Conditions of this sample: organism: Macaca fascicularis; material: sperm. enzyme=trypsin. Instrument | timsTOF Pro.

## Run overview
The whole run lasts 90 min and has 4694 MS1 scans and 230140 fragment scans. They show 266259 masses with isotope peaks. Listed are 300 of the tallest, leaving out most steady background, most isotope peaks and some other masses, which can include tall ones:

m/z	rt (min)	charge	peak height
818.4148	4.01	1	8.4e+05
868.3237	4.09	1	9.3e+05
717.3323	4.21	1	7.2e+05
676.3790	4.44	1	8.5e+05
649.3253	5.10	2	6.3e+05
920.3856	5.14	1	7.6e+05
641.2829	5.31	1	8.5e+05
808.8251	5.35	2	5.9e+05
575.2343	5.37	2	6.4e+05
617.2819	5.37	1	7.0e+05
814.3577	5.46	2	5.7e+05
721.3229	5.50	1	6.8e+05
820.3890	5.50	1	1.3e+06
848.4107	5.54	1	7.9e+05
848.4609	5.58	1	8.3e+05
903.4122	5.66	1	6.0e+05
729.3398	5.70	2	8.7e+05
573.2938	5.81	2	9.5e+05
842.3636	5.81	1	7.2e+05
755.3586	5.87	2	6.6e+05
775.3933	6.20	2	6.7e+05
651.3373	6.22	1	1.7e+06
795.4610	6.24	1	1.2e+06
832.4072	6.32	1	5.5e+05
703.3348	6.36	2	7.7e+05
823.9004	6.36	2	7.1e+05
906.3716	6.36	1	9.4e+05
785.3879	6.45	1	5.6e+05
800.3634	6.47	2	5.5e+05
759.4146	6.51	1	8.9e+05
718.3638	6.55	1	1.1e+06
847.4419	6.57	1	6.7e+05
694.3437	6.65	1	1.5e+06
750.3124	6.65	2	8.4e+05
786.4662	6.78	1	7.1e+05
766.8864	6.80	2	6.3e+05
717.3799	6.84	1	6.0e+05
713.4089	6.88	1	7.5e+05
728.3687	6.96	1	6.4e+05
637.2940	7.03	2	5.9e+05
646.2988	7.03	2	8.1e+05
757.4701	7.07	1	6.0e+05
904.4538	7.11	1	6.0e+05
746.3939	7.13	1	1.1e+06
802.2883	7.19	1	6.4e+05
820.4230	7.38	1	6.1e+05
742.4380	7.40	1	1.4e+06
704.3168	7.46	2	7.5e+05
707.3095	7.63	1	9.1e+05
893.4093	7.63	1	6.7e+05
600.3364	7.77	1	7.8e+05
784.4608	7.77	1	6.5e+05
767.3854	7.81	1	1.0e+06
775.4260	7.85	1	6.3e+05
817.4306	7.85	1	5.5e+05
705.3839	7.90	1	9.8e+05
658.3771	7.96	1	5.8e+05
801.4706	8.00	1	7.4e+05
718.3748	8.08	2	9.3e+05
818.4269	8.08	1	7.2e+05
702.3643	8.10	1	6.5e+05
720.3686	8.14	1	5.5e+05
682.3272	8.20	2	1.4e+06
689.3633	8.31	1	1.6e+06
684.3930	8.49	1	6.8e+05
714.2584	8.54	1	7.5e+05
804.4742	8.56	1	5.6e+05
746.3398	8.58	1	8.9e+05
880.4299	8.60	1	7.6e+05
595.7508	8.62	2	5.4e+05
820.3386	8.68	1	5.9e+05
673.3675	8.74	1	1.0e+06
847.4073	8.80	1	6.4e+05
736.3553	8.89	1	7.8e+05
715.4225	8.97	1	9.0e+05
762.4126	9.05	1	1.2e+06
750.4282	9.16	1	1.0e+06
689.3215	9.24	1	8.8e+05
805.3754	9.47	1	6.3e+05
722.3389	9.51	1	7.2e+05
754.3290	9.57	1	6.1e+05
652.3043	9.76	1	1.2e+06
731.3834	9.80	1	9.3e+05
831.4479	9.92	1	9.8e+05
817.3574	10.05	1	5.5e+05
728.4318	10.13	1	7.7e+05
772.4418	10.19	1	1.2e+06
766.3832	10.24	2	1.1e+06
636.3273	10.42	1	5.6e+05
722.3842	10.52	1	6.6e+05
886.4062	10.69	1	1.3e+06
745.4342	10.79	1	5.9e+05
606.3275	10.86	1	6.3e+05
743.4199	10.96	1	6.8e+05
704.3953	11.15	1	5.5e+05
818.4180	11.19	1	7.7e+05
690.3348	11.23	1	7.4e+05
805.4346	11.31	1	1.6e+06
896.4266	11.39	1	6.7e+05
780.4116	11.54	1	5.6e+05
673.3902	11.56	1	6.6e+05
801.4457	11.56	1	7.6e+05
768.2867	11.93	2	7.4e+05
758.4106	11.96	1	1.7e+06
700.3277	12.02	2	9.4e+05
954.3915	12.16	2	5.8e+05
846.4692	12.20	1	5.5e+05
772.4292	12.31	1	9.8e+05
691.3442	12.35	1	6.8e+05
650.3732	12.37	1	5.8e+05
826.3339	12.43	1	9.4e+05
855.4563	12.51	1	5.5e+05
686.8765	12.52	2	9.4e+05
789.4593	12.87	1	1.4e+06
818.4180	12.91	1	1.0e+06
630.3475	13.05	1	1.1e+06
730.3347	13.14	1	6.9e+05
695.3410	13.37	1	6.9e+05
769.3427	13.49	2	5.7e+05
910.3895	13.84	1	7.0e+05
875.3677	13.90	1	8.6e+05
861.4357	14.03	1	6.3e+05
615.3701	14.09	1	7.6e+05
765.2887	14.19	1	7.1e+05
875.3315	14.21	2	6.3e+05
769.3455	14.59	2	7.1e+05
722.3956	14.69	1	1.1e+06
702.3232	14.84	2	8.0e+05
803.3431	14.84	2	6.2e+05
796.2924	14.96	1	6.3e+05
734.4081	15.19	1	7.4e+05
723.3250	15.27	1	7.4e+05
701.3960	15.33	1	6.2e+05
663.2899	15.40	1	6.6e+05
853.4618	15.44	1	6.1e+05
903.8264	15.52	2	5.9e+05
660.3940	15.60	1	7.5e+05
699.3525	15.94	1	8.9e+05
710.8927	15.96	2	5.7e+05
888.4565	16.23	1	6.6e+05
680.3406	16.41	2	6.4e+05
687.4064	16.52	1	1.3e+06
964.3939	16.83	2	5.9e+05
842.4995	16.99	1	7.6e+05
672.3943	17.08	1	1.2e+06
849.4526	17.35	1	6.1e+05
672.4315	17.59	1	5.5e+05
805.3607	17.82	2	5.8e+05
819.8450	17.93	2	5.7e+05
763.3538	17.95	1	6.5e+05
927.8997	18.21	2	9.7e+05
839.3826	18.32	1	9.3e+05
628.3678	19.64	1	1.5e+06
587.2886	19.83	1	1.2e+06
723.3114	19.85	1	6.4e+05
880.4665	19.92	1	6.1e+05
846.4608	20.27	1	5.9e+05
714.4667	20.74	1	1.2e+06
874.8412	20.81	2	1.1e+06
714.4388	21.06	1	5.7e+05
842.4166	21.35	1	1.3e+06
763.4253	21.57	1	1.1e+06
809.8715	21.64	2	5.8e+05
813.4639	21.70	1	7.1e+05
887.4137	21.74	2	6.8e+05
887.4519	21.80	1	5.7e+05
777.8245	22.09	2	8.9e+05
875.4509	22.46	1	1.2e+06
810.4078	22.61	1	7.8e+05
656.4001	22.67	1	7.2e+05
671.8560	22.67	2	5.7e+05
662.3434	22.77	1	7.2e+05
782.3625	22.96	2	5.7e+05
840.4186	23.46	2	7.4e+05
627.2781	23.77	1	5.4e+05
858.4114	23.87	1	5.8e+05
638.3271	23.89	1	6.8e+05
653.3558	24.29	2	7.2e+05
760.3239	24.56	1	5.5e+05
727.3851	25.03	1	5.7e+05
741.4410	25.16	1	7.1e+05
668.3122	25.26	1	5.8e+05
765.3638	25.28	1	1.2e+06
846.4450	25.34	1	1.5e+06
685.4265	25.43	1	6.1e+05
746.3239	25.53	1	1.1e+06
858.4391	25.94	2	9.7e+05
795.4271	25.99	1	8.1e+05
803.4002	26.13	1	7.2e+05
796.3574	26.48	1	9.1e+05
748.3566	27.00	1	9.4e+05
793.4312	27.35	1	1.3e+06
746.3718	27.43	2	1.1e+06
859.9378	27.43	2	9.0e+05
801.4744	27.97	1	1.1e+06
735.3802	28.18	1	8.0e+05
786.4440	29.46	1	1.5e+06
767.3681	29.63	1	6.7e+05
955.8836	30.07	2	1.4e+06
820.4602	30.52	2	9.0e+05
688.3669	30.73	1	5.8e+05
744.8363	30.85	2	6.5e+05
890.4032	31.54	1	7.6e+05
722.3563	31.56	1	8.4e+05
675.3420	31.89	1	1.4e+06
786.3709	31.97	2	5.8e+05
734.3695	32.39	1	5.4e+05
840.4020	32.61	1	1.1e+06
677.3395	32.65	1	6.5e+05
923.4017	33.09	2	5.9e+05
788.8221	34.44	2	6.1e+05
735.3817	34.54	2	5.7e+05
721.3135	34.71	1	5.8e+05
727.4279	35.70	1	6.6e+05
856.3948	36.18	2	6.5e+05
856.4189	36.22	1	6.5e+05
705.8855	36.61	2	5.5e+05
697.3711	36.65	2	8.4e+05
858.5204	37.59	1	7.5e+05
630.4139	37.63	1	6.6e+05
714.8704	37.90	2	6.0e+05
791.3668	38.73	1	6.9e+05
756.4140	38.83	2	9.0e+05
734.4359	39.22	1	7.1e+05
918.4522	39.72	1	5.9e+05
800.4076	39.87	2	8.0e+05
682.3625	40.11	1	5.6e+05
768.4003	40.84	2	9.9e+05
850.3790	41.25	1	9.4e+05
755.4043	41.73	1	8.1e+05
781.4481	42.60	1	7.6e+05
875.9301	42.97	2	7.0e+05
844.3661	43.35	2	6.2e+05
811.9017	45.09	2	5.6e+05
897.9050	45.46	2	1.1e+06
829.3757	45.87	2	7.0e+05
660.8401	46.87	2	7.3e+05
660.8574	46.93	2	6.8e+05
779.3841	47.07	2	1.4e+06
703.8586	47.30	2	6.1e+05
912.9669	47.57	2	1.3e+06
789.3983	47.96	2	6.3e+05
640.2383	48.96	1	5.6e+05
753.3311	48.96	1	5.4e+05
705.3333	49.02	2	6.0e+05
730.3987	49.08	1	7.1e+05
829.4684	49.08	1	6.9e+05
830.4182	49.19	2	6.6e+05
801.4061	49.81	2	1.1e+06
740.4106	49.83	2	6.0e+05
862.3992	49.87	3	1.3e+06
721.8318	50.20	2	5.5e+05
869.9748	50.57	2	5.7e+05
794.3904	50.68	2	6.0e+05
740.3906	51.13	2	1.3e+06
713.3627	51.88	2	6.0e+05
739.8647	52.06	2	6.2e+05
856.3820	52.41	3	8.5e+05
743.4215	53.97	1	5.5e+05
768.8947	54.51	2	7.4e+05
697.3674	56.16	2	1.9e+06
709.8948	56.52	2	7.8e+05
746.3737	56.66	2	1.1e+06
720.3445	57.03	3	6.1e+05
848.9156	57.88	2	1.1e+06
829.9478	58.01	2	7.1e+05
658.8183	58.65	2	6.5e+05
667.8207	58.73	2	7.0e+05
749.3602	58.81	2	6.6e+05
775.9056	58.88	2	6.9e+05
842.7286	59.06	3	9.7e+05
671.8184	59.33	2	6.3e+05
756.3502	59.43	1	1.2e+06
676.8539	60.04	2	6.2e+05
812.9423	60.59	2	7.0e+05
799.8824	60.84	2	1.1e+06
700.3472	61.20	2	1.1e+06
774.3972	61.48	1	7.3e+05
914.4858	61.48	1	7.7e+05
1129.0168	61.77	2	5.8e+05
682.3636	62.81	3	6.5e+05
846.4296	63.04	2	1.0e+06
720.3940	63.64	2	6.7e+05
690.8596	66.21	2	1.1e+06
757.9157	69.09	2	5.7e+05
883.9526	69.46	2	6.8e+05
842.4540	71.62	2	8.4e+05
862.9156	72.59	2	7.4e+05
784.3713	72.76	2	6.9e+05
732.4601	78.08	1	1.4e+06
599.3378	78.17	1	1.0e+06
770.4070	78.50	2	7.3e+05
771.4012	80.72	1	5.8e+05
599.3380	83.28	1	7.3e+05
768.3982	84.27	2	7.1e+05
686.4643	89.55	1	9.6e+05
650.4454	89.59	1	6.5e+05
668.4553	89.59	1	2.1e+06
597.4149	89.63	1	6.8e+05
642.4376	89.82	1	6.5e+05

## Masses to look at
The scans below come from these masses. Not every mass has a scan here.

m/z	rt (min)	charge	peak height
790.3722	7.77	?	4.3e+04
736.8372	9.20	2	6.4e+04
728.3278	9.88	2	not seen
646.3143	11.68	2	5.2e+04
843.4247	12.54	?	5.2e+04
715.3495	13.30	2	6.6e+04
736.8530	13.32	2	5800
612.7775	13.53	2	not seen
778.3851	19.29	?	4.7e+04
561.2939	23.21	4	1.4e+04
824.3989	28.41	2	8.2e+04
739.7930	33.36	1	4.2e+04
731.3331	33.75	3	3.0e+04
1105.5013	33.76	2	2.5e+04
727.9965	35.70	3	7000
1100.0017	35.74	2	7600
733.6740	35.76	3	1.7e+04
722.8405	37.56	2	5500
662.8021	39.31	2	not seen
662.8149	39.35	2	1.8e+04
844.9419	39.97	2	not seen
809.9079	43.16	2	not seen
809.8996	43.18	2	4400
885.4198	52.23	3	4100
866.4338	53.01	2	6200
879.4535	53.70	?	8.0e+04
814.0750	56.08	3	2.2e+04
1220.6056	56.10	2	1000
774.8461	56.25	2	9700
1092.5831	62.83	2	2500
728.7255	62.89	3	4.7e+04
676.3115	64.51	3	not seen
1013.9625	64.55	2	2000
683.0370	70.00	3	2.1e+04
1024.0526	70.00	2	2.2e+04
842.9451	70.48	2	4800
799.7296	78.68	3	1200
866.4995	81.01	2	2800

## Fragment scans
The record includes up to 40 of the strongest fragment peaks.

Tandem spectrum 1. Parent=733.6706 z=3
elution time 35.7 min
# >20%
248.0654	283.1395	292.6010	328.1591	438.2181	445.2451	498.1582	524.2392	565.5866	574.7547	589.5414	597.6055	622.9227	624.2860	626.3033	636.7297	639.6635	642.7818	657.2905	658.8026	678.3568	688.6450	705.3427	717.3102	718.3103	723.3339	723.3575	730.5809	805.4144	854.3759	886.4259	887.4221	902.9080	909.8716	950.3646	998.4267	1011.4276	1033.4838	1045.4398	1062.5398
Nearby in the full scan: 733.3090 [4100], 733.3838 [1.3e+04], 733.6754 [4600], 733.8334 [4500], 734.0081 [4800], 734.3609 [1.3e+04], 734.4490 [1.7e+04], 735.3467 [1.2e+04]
Possible peptides:
#1 LHLSPEQC[+57.0215]SNFYVEQYGK, 60%
Assignments:
524.2392: internal NFYV
574.7547: b10-H2O++
624.2860: y5
657.2905: b11++
705.3427: y6-H2O
723.3575: y6
805.4144: b7
886.4259: y7
887.4221: y7 isotope
909.8716: y15-NH3++
998.4267: b16++
1033.4838: y8

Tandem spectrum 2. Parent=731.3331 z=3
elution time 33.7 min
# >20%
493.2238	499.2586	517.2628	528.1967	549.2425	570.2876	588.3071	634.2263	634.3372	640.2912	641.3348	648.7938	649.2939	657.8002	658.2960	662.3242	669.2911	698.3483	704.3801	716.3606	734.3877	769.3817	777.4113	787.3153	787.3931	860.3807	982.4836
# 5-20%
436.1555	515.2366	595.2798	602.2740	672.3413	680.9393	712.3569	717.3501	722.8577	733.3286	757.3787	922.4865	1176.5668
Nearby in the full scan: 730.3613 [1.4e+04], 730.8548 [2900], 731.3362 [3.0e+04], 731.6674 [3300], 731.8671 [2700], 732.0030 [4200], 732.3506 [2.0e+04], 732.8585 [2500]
Possible peptides:
#1 IGC[+57.0215]FALSEPGNGSDAGAAST[-18.0106]TAR, 15%
#2 IGC[+57.0215]FALSEPGNGSDAGAASTT[-18.0106]AR, 15%
#3 IGC[+57.0215]FALSEPGNGSDAGAAS[-18.0106]TTAR, 10%
Too few site-determining ions to place the modification firmly.
Assignments, taking the likeliest candidate:
499.2586: y5-H2O
515.2366: y12-NH3++
517.2628: y5
528.1967: internal PGNGSD
549.2425: b5
570.2876: y6-H2O
588.3071: y6
641.3348: y7-H2O
648.7938: y15-H2O++
649.2939: y15-NH3++
657.8002: y15++
658.2960: y15++ isotope
662.3242: b6
698.3483: y8-H2O
716.3606: y8
769.3817: y9-H2O
787.3931: y9
860.3807: b8-H2O

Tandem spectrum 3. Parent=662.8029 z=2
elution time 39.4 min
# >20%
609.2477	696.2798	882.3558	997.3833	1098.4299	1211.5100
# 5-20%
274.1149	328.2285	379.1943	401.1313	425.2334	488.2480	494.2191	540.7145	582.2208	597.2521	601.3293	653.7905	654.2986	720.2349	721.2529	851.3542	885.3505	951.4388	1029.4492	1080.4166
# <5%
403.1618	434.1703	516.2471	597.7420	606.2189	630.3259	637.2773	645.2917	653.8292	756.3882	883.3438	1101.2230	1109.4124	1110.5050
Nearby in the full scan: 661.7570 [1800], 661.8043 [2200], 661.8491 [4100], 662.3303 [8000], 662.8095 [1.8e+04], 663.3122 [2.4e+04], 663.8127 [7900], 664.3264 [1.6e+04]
Possible peptides:
#1 LLTDWSDDTMK, 99%
Assignments:
274.1149: internal WS
379.1943: y3
425.2334: b4-H2O
494.2191: y4
540.7145: y9-H2O++
597.2521: y10-H2O++
597.7420: y10-NH3++
609.2477: y5
653.7905: parent-H2O++
696.2798: y6
882.3558: y7
997.3833: y8
1029.4492: b9-H2O
1080.4166: y9-H2O
1098.4299: y9
1211.5100: y10

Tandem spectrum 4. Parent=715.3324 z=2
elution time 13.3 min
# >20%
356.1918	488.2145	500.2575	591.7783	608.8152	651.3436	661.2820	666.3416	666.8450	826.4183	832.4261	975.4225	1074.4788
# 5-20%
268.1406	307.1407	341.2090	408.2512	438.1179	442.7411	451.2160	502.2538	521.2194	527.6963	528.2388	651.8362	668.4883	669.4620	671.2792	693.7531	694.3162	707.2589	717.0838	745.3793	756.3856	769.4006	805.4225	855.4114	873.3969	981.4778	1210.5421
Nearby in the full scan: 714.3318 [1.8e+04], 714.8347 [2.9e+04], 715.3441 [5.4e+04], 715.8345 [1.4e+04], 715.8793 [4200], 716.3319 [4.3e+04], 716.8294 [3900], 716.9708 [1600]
Possible peptides:
#1 INQVWQNENER, 90%
Assignments:
356.1918: b3
488.2145: y7++
661.2820: y5
769.4006: b6
975.4225: y7
1074.4788: y8

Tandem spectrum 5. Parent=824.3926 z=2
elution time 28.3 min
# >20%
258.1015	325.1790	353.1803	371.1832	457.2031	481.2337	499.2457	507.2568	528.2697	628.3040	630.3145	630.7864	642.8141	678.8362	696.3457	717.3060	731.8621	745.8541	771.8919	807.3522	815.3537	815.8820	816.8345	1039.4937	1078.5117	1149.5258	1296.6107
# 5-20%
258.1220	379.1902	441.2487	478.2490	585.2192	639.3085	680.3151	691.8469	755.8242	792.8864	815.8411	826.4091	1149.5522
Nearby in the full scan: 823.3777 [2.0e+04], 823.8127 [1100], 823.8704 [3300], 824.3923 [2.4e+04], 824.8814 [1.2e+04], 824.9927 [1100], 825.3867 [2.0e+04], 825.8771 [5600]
Possible peptides: no peptide assigned

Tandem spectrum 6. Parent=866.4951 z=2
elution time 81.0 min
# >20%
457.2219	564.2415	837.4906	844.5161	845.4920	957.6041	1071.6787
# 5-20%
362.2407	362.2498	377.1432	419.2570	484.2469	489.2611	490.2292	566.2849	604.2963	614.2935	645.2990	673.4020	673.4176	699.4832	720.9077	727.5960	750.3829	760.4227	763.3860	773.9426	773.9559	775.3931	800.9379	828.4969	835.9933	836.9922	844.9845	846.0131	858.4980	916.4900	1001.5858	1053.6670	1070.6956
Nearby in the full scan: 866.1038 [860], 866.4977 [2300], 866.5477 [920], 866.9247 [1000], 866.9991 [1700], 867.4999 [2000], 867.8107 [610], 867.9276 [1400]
Possible peptides:
#1 VSVNDFIIK[+43.0058]AAAVTLK, 40%
Assignments:
377.1432: internal NDF
490.2292: internal NDFI
673.4176: y7
775.3931: b7
844.5161: y8
957.6041: y9
1053.6670: y10-NH3
1070.6956: y10

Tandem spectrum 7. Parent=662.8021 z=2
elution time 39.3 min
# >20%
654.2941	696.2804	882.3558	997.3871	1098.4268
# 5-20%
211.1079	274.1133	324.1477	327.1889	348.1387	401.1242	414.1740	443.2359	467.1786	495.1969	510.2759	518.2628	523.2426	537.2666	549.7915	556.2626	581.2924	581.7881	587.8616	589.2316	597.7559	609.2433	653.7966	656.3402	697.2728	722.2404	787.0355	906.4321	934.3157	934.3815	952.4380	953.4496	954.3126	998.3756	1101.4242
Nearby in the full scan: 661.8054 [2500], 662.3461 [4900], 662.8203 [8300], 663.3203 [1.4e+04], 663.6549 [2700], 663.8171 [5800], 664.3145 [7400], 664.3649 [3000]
The same precursor as scan 3 and at about the same time. Recurring here: scan 3's y5, y6, y7, y8 and y9.
Possible peptides:
#1 LLTDWSDDTMK, 99%
Assignments:
274.1133: internal WS
597.7559: y10-NH3++
609.2433: y5
653.7966: parent-H2O++
654.2941: parent-NH3++
696.2804: y6
882.3558: y7
997.3871: y8
1098.4268: y9

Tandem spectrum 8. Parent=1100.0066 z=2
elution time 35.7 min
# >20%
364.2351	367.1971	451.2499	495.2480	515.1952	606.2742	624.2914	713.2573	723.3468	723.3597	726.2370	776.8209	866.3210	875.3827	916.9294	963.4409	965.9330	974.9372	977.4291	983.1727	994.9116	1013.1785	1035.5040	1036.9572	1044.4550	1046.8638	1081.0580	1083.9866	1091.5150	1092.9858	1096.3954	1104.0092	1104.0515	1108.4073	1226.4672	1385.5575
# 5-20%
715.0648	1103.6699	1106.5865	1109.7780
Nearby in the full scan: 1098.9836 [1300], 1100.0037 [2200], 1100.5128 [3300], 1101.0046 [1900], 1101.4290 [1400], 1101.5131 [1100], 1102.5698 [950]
Possible peptides:
#1 LHLSPEQC[+57.0215]SNFYVEQYGK, 90%
Assignments:
364.2351: b3
367.1971: y3
495.2480: y4
624.2914: y5
723.3597: y6
916.9294: b15++
965.9330: y16-H2O++
974.9372: y16++
1091.5150: parent-NH3++

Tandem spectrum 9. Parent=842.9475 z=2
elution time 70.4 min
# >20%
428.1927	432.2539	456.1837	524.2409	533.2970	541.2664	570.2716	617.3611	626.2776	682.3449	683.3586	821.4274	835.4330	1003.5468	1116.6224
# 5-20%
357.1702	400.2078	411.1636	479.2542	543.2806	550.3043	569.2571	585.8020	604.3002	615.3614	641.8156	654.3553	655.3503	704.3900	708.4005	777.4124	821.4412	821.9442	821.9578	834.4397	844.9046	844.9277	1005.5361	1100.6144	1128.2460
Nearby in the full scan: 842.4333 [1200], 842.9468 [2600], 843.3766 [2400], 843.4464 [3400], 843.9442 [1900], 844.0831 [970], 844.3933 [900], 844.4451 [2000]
Possible peptides:
#1 GPDWILGEIK[+43.0058]TSGLR, 40%
Assignments:
428.1927: a4
432.2539: y4
456.1837: b4
533.2970: y5
550.3043: y10-NH3++
569.2571: b5
615.3614: y11++
654.3553: a6
682.3449: b6
704.3900: y6
708.4005: y12++
834.4397: parent-NH3++
1003.5468: y9
1116.6224: y10

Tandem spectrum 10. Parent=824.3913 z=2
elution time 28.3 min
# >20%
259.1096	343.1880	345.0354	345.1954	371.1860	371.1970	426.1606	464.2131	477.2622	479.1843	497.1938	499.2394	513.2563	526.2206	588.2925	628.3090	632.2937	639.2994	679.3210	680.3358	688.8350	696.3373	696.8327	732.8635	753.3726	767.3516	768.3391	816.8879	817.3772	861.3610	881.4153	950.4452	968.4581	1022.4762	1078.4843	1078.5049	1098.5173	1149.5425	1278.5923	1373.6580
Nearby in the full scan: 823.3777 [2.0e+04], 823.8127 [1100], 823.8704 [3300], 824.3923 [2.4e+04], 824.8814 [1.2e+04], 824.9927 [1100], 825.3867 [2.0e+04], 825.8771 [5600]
Possible peptides: unknown

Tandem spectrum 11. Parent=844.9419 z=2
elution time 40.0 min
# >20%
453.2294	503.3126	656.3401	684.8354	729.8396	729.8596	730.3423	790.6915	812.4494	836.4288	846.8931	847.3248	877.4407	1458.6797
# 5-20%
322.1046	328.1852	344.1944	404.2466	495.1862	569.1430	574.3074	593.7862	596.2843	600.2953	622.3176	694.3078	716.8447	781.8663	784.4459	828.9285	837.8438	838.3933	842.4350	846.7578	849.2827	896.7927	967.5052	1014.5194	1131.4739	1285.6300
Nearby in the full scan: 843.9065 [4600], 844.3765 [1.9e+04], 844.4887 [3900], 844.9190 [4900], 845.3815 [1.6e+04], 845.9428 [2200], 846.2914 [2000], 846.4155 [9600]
Possible peptides:
#1 KDQVELVENMVTVGK, 90%
Assignments:
344.1944: a3
404.2466: y4
503.3126: y5
593.7862: b10++
600.2953: b5
684.8354: b12-H2O++
784.4459: a7
812.4494: b7
836.4288: parent-NH3++
877.4407: y8
1285.6300: b11

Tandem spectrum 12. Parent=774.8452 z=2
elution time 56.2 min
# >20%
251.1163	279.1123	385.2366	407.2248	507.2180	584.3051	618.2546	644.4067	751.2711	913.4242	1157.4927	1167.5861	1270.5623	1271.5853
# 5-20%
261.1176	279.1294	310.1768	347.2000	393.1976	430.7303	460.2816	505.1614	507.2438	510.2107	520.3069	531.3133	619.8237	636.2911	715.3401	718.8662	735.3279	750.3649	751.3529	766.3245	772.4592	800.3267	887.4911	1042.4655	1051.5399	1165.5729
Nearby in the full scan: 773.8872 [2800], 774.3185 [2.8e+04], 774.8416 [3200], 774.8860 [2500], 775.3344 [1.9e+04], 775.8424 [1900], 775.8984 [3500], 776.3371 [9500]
Possible peptides:
#1 MFLDEYDDIPYK, 99%
Assignments:
251.1163: a2
279.1123: b2
310.1768: y2
407.2248: y3
507.2180: b4
520.3069: y4
618.2546: b5-H2O
750.3649: y6
766.3245: parent-NH3++
913.4242: y7
1042.4655: y8
1157.4927: y9
1270.5623: y10
Looks chimeric with: TGLIDYDQLALTAR (2+), giving y3 347.2000, y4 460.2816, y6 644.4067, y7 772.4592, y8 887.4911, y10 1165.5729

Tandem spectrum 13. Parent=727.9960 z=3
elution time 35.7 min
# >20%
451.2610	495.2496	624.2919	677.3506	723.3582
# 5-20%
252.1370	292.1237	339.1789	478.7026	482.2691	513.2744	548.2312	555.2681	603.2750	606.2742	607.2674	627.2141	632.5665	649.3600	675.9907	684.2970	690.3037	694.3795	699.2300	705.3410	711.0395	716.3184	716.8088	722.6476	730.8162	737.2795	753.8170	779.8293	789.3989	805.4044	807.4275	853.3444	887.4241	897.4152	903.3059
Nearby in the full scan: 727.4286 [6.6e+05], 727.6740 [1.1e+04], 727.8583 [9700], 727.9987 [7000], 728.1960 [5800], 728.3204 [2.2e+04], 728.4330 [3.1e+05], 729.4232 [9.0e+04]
Possible peptides:
#1 LHLSPEQC[+57.0215]SN[-17.0265]FYVEQYGK, 35%
Assignments:
292.1237: internal QY
339.1789: b6++
451.2610: b4
495.2496: y4
606.2742: y5-H2O
607.2674: y5-NH3
624.2919: y5
649.3600: a6
677.3506: b6
699.2300: internal PEQC[+57.0215]SN[-17.0265]
705.3410: y6-H2O
723.3582: y6
805.4044: b7

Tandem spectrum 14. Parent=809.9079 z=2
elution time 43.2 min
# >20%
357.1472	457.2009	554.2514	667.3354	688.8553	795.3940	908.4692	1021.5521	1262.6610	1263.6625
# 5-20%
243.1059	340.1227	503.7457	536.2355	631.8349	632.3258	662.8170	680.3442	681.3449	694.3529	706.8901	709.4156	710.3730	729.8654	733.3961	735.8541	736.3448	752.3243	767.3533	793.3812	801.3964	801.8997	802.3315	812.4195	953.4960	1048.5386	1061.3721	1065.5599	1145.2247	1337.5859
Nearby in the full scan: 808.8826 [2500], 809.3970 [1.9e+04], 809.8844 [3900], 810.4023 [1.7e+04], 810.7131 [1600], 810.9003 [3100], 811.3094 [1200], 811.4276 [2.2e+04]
Possible peptides:
#1 NQNPGSLLQLPHTEA, 99%
Assignments:
243.1059: b2
340.1227: b3-NH3
357.1472: b3
457.2009: y4
536.2355: y5-H2O
554.2514: y5
631.8349: y12++
667.3354: y6
680.3442: y13-NH3++
688.8553: y13++
795.3940: y7
801.3964: parent-NH3++
801.8997: parent-NH3++ isotope
908.4692: y8
1021.5521: y9
1048.5386: b10-NH3
1065.5599: b10
1262.6610: y12
1263.6625: y12 isotope

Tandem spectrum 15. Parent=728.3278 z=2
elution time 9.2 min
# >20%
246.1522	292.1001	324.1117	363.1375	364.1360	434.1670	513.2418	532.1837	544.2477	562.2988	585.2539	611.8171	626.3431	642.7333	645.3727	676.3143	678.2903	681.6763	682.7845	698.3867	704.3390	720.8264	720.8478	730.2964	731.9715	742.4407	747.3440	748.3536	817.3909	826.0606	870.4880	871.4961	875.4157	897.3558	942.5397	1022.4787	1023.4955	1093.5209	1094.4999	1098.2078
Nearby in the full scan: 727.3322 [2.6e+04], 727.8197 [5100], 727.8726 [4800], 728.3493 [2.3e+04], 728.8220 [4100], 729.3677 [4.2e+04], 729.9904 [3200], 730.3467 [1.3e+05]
Possible peptides:
#1 GN[-17.0265]HAAFQADVSEAR, 40%
Assignments:
246.1522: y2
292.1001: b3
363.1375: b4
434.1670: b5
676.3143: y6
747.3440: y7
875.4157: y8
1022.4787: y9
1093.5209: y10

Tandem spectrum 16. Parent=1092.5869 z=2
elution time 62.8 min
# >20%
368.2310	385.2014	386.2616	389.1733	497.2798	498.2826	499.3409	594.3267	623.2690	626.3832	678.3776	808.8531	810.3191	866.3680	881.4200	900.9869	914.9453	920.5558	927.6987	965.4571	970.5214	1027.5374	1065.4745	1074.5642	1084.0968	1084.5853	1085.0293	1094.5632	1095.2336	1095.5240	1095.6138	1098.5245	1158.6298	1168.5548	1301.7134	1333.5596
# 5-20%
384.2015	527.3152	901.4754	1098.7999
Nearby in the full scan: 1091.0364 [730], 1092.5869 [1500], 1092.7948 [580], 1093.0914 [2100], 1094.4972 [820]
Possible peptides:
#1 VFHLPTTTFIGGQESALPLR, 60%
Assignments:
368.2310: y3-NH3
384.2015: b3
497.2798: b4
594.3267: b5
900.9869: y17++
970.5214: y9
1027.5374: y10
1084.0968: parent-NH3++

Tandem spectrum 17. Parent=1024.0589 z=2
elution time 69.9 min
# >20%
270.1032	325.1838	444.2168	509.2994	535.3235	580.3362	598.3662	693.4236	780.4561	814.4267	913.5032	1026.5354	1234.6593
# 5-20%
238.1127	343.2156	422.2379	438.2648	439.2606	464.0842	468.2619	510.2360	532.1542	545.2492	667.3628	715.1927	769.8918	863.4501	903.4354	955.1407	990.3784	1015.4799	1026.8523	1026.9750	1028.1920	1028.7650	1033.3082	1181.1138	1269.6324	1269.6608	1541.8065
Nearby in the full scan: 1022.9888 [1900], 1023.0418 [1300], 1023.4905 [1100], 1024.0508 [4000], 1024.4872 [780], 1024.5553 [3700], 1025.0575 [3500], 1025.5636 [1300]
Possible peptides:
#1 PGGLLAAISPQEVGVLTGPDR, 90%
Assignments:
270.1032: internal GPD
325.1838: b4
438.2648: b5
444.2168: y4
509.2994: b6
580.3362: b7
693.4236: b8
769.8918: y15++
780.4561: b9
814.4267: y8
913.5032: y9

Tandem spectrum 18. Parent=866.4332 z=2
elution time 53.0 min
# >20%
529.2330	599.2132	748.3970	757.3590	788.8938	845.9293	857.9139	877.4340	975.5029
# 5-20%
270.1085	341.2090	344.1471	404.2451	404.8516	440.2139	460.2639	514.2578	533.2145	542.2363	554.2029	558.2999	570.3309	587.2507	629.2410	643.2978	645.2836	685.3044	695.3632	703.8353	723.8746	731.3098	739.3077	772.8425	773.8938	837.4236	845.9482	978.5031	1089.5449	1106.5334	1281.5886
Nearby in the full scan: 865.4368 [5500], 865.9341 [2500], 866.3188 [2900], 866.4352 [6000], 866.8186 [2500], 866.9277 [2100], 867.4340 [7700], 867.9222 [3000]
Possible peptides:
#1 K[+43.0058]DQVELVENMVTVGK, 40%
Assignments:
270.1085: b2-NH3
404.2451: y4
514.2578: b4
643.2978: b5
748.3970: y7
877.4340: y8

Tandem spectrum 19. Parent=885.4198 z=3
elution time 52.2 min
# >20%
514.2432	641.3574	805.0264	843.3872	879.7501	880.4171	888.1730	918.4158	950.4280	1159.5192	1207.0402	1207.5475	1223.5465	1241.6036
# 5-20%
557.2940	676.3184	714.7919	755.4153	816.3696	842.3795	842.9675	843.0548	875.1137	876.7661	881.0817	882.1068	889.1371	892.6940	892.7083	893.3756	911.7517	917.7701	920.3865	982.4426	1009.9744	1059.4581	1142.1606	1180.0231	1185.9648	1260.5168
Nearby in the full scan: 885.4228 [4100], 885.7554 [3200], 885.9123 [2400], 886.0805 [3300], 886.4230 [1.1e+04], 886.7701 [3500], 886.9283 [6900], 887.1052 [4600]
Possible peptides: unidentified

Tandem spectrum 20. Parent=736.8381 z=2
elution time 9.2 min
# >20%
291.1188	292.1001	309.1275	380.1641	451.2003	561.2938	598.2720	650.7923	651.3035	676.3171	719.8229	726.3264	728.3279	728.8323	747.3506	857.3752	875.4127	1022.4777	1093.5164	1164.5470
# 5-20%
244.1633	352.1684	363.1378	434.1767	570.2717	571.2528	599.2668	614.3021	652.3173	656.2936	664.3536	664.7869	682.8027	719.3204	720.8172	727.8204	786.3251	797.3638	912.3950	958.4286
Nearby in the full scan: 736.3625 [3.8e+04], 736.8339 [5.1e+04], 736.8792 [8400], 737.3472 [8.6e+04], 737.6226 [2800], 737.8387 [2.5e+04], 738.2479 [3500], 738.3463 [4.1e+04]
Possible peptides:
#1 GNHAAFQADVSEAR, 99%
Assignments:
291.1188: b3-H2O
292.1001: b3-NH3
309.1275: b3
352.1684: a4
363.1378: b4-NH3
380.1641: b4
434.1767: b5-NH3
451.2003: b5
561.2938: y5
570.2717: a6
598.2720: b6
651.3035: y12++
676.3171: y6
726.3264: b7
728.3279: parent-NH3++
728.8323: parent-NH3++ isotope
747.3506: y7
797.3638: b8
875.4127: y8
912.3950: b9
1022.4777: y9
1093.5164: y10
1164.5470: y11

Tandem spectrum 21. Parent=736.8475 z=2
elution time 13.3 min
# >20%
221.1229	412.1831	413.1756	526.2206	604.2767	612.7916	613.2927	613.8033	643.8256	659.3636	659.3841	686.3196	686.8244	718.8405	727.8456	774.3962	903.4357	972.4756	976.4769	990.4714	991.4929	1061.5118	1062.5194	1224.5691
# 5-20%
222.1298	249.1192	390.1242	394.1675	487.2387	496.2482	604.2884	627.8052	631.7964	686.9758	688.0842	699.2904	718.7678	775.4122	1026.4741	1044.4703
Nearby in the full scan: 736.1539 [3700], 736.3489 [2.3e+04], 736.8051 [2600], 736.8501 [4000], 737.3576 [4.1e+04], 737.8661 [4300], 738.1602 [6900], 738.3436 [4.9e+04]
Possible peptides:
#1 TFYASEDKLENR, 99%
Assignments:
221.1229: a2
249.1192: b2
394.1675: b3-H2O
412.1831: b3
604.2884: y10-NH3++
612.7916: y10++
613.2927: y10++ isotope
659.3841: y5
686.3196: y11++
699.2904: b6
727.8456: parent-H2O++
774.3962: y6
903.4357: y7
972.4756: y8-H2O
990.4714: y8
1044.4703: y9-NH3
1061.5118: y9
1062.5194: y9 isotope
1224.5691: y10

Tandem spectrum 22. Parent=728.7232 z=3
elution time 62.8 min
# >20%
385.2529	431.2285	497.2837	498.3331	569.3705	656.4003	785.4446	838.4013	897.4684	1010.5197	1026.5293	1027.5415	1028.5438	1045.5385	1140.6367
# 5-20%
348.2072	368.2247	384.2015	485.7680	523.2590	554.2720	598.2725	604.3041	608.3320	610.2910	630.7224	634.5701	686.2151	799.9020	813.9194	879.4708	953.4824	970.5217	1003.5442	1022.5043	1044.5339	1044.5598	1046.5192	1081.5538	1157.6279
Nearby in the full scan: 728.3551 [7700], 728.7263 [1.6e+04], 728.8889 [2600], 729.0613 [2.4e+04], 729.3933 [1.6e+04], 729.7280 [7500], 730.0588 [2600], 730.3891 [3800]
Possible peptides:
#1 VFHLPTTTFIGGQESALPLR, 99%
Assignments:
368.2247: y3-NH3
384.2015: b3
385.2529: y3
485.7680: y9++
497.2837: b4
498.3331: y4
569.3705: y5
656.4003: y6
785.4446: y7
799.9020: b15-NH3++
879.4708: b8-H2O
897.4684: b8
953.4824: y9-NH3
970.5217: y9
1010.5197: y10-NH3
1026.5293: b9-H2O
1027.5415: y10
1028.5438: y10 isotope
1044.5598: b9
1140.6367: y11
1157.6279: b10

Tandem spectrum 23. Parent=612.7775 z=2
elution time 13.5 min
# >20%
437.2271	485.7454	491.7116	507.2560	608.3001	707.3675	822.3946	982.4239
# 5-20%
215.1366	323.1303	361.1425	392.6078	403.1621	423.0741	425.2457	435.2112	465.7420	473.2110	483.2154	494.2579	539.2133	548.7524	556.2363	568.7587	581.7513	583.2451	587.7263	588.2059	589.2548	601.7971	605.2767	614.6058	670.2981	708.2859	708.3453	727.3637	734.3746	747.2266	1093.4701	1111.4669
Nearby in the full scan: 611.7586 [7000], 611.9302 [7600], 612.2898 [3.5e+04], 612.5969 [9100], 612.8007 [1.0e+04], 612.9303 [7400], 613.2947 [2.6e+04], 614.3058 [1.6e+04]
Possible peptides:
#1 LEC[+57.0215]DVTC[+57.0215]VTK, 99%
Assignments:
215.1366: a2
403.1621: b3
491.7116: y8++
507.2560: y4
556.2363: y9++
608.3001: y5
707.3675: y6
822.3946: y7
982.4239: y8
1111.4669: y9

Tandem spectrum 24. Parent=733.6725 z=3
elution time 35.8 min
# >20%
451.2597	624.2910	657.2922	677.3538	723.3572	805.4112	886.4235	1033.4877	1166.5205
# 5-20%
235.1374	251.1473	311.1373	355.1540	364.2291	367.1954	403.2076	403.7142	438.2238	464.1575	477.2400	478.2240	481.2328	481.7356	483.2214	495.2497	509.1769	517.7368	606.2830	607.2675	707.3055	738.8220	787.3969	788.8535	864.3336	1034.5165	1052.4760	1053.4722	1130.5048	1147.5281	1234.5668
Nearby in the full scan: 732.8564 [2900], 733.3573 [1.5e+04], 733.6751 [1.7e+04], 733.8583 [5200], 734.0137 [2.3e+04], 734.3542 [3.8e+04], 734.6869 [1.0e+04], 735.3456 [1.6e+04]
Same neutral mass as scan 8, at another charge and at about the same time. Shared peaks include scan 8's b3, y3, y4, y5 and y6.
Possible peptides:
#1 LHLSPEQC[+57.0215]SNFYVEQYGK, 99%
Assignments:
251.1473: b2
311.1373: internal FY
355.1540: internal PEQ
364.2291: b3
367.1954: y3
403.2076: b7++
451.2597: b4
477.2400: y4-H2O
478.2240: y4-NH3
483.2214: b8++
495.2497: y4
509.1769: internal C[+57.0215]SNF
517.7368: b9-H2O++
606.2830: y5-H2O
607.2675: y5-NH3
624.2910: y5
657.2922: b11++
677.3538: b6
723.3572: y6
738.8220: b12++
787.3969: b7-H2O
805.4112: b7
886.4235: y7
1033.4877: y8
1052.4760: b9
1130.5048: y9-NH3
1147.5281: y9
1166.5205: b10
1234.5668: y10

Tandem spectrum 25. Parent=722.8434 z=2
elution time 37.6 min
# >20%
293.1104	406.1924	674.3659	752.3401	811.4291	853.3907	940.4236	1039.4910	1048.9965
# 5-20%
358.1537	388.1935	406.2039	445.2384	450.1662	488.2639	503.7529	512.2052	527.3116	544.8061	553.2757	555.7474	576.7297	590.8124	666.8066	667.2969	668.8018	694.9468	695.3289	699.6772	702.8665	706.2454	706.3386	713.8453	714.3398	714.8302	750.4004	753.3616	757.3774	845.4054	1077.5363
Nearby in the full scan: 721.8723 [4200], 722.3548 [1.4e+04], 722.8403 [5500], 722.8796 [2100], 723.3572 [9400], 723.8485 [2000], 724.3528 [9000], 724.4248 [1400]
Possible peptides:
#1 EYLVSTGFNQMR, 99%
Assignments:
293.1104: b2
406.1924: b3
695.3289: y5
713.8453: parent-H2O++
752.3401: y6
853.3907: y7
940.4236: y8
1039.4910: y9

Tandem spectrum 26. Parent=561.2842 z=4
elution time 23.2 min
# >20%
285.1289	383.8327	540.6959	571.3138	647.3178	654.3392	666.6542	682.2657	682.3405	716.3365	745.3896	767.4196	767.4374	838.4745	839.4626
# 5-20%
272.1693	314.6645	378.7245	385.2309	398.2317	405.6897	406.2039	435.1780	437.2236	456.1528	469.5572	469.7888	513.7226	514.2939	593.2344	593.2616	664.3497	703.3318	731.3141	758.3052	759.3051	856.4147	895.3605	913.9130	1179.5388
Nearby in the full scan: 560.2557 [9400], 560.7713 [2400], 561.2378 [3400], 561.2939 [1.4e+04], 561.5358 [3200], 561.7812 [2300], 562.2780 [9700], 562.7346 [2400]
Possible peptides:
#1 KVHFDTQEHGPQAIT[-18.0106]GLEPR, 40%
Assignments:
272.1693: y2
514.2939: y4
571.3138: y5
654.3392: y6
767.4374: y7
838.4745: y8
856.4147: b7
1179.5388: b10

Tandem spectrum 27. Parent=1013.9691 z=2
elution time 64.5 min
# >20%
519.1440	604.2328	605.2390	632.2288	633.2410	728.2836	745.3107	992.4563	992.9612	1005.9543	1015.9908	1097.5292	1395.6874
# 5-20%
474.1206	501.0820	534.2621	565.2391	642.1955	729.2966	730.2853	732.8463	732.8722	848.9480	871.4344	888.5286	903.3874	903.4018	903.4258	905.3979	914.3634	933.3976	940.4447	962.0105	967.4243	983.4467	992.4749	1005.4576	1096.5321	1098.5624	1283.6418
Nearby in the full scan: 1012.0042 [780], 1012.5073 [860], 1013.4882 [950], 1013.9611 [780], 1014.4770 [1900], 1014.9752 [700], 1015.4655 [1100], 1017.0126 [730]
Possible peptides:
#1 C[+57.0215]DENILWLDYK[+43.0058]NIC[+57.0215]K, 40%
Assignments:
519.1440: b4
534.2621: y4
604.2328: a5
632.2288: b5
728.2836: b6-NH3
745.3107: b6
914.3634: b7-NH3
983.4467: y7
1005.4576: parent-NH3++
1005.9543: parent-NH3++ isotope
1096.5321: y8
1097.5292: y8 isotope
1395.6874: y10

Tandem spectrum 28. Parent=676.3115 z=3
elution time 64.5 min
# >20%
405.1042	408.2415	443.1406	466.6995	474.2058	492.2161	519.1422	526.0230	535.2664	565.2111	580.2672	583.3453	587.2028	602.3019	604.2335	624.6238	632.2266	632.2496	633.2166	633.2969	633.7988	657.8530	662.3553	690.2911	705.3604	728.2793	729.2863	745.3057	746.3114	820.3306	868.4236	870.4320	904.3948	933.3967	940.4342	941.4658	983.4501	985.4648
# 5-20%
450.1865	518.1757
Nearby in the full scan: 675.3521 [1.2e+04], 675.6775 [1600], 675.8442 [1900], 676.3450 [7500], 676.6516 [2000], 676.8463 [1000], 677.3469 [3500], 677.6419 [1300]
Possible peptides:
#1 C[+57.0215]DENILWLDYK[+43.0058]NIC[+57.0215]K, 65%
#2 C[+57.0215]DENILWLDYKNIC[+57.0215]K[+43.0058], 25%
Too few site-determining ions to place the modification firmly.
Assignments, taking the likeliest candidate:
405.1042: b3
519.1422: b4
604.2335: a5
632.2266: b5
633.2969: y9-NH3++
633.7988: y9-NH3++ isotope
705.3604: y5
728.2793: b6-NH3
745.3057: b6
868.4236: y6
983.4501: y7

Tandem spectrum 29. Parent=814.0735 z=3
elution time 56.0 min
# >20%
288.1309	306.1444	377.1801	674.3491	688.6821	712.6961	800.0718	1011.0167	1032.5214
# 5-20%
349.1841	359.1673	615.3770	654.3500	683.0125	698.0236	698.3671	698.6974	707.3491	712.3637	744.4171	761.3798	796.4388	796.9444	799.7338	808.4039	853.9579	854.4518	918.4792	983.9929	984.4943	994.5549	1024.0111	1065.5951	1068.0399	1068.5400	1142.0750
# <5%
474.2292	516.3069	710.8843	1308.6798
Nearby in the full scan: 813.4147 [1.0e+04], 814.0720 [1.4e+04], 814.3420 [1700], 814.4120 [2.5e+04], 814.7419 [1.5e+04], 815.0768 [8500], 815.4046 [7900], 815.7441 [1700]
Possible peptides:
#1 ASFAPMEDK[+43.0058]LNQAHLEVQQLK, 90%
Assignments:
288.1309: b3-H2O
306.1444: b3
349.1841: a4
359.1673: b4-H2O
377.1801: b4
474.2292: b5
516.3069: y4
615.3770: y5
654.3500: y11++
710.8843: y12++
712.3637: y18+++
712.6961: y18+++ isotope
744.4171: y6
761.3798: y19+++
796.4388: y13++
796.9444: y13++ isotope
808.4039: parent-NH3+++
853.9579: y14++
918.4792: y15++
983.9929: y16++
994.5549: y8
1024.0111: y17-NH3++
1032.5214: y17++
1065.5951: y9
1068.0399: y18++
1068.5400: y18++ isotope

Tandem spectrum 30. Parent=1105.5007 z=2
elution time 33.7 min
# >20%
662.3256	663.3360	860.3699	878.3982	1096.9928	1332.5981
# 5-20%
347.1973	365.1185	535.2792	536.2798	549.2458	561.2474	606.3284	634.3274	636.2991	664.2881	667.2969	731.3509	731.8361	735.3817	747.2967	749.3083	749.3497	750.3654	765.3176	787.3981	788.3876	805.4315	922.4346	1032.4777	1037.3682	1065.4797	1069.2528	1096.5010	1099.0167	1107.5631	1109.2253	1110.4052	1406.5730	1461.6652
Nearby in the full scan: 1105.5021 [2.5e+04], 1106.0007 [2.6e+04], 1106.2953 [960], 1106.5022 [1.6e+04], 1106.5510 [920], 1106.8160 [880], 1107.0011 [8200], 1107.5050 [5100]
Possible peptides:
#1 IGC[+57.0215]FALSEPGNGSDAGAASTTAR, 90%
Assignments:
347.1973: y3
535.2792: y5
549.2458: b5
606.3284: y6
662.3256: b6
731.3509: b7-H2O
749.3497: b7
787.3981: y9-H2O
788.3876: y9-NH3
805.4315: y9
878.3982: b8
1032.4777: b10
1096.5010: parent-H2O++
1096.9928: parent-NH3++
1332.5981: y15
1461.6652: y16

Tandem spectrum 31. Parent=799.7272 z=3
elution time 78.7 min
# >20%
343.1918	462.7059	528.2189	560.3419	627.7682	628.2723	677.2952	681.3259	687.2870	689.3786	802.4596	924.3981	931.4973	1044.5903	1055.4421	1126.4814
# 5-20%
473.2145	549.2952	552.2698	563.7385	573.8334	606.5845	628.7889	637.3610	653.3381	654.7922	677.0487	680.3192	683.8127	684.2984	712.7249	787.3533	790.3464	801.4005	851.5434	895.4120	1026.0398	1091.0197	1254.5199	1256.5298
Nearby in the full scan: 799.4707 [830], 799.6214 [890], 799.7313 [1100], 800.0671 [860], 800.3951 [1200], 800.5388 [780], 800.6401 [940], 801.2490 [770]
Possible peptides:
#1 DSHLVQEDMAQVLELETQLAK, 99%
Assignments:
343.1918: internal TQL
462.7059: b8++
528.2189: b9++
552.2698: b5
560.3419: y5
563.7385: b10++
627.7682: b11++
628.2723: b11++ isotope
677.2952: b12++
680.3192: b6
689.3786: y6
802.4596: y7
924.3981: b8
931.4973: y8
1044.5903: y9
1055.4421: b9
1126.4814: b10
1254.5199: b11

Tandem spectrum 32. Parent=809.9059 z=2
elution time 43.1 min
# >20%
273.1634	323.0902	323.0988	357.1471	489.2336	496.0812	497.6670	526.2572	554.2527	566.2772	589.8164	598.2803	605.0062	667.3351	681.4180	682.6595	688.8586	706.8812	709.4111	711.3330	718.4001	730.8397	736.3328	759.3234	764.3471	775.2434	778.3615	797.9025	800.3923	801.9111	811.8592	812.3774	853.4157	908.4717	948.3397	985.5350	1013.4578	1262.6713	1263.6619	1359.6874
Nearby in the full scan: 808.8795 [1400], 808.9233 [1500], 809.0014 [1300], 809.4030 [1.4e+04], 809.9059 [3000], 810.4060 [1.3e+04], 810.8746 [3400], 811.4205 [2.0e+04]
Same precursor as scan 14 and at about the same time. The peaks in common include that scan's b3, y5, y6, y8, y12 and y13++.
Possible peptides:
#1 NQNPGSLLQLPHTEA, 85%
Assignments:
357.1471: b3
554.2527: y5
667.3351: y6
688.8586: y13++
711.3330: b7
778.3615: y7-NH3
908.4717: y8
1262.6713: y12
1359.6874: y13-NH3

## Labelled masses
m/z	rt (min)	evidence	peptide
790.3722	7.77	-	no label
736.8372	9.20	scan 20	GNHAAFQADVSEAR
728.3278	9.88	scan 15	GN[-17.0265]HAAFQADVSEAR (only a guess)
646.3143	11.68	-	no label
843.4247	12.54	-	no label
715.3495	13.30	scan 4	INQVWQNENER
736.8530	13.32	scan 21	TFYASEDKLENR
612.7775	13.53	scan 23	LEC[+57.0215]DVTC[+57.0215]VTK
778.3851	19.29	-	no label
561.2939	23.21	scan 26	KVHFDTQEHGPQAIT[-18.0106]GLEPR (only a guess)
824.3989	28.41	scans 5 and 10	no label
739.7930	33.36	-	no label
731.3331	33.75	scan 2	IGC[+57.0215]FALSEPGNGSDAGAAST[-18.0106]TAR (only a guess)
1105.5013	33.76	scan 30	IGC[+57.0215]FALSEPGNGSDAGAASTTAR
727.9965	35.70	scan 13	LHLSPEQC[+57.0215]SN[-17.0265]FYVEQYGK (only a guess)
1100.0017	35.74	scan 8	LHLSPEQC[+57.0215]SNFYVEQYGK
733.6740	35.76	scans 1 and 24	LHLSPEQC[+57.0215]SNFYVEQYGK
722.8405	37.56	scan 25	EYLVSTGFNQMR
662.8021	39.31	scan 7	LLTDWSDDTMK
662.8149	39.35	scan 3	LLTDWSDDTMK
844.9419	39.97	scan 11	KDQVELVENMVTVGK
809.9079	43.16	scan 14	NQNPGSLLQLPHTEA
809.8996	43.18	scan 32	NQNPGSLLQLPHTEA
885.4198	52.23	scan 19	no label
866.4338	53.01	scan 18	K[+43.0058]DQVELVENMVTVGK (only a guess)
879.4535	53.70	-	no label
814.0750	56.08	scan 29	ASFAPMEDK[+43.0058]LNQAHLEVQQLK
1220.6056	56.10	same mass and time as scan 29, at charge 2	ASFAPMEDK[+43.0058]LNQAHLEVQQLK
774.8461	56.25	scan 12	MFLDEYDDIPYK
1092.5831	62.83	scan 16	VFHLPTTTFIGGQESALPLR (uncertain)
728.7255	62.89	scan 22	VFHLPTTTFIGGQESALPLR
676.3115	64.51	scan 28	C[+57.0215]DENILWLDYK[+43.0058]NIC[+57.0215]K (site uncertain)
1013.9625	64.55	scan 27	C[+57.0215]DENILWLDYK[+43.0058]NIC[+57.0215]K (only a guess)
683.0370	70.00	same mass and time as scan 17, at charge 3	PGGLLAAISPQEVGVLTGPDR
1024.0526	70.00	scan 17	PGGLLAAISPQEVGVLTGPDR
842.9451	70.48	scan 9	GPDWILGEIK[+43.0058]TSGLR (only a guess)
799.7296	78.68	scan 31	DSHLVQEDMAQVLELETQLAK
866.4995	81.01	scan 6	VSVNDFIIK[+43.0058]AAAVTLK (only a guess)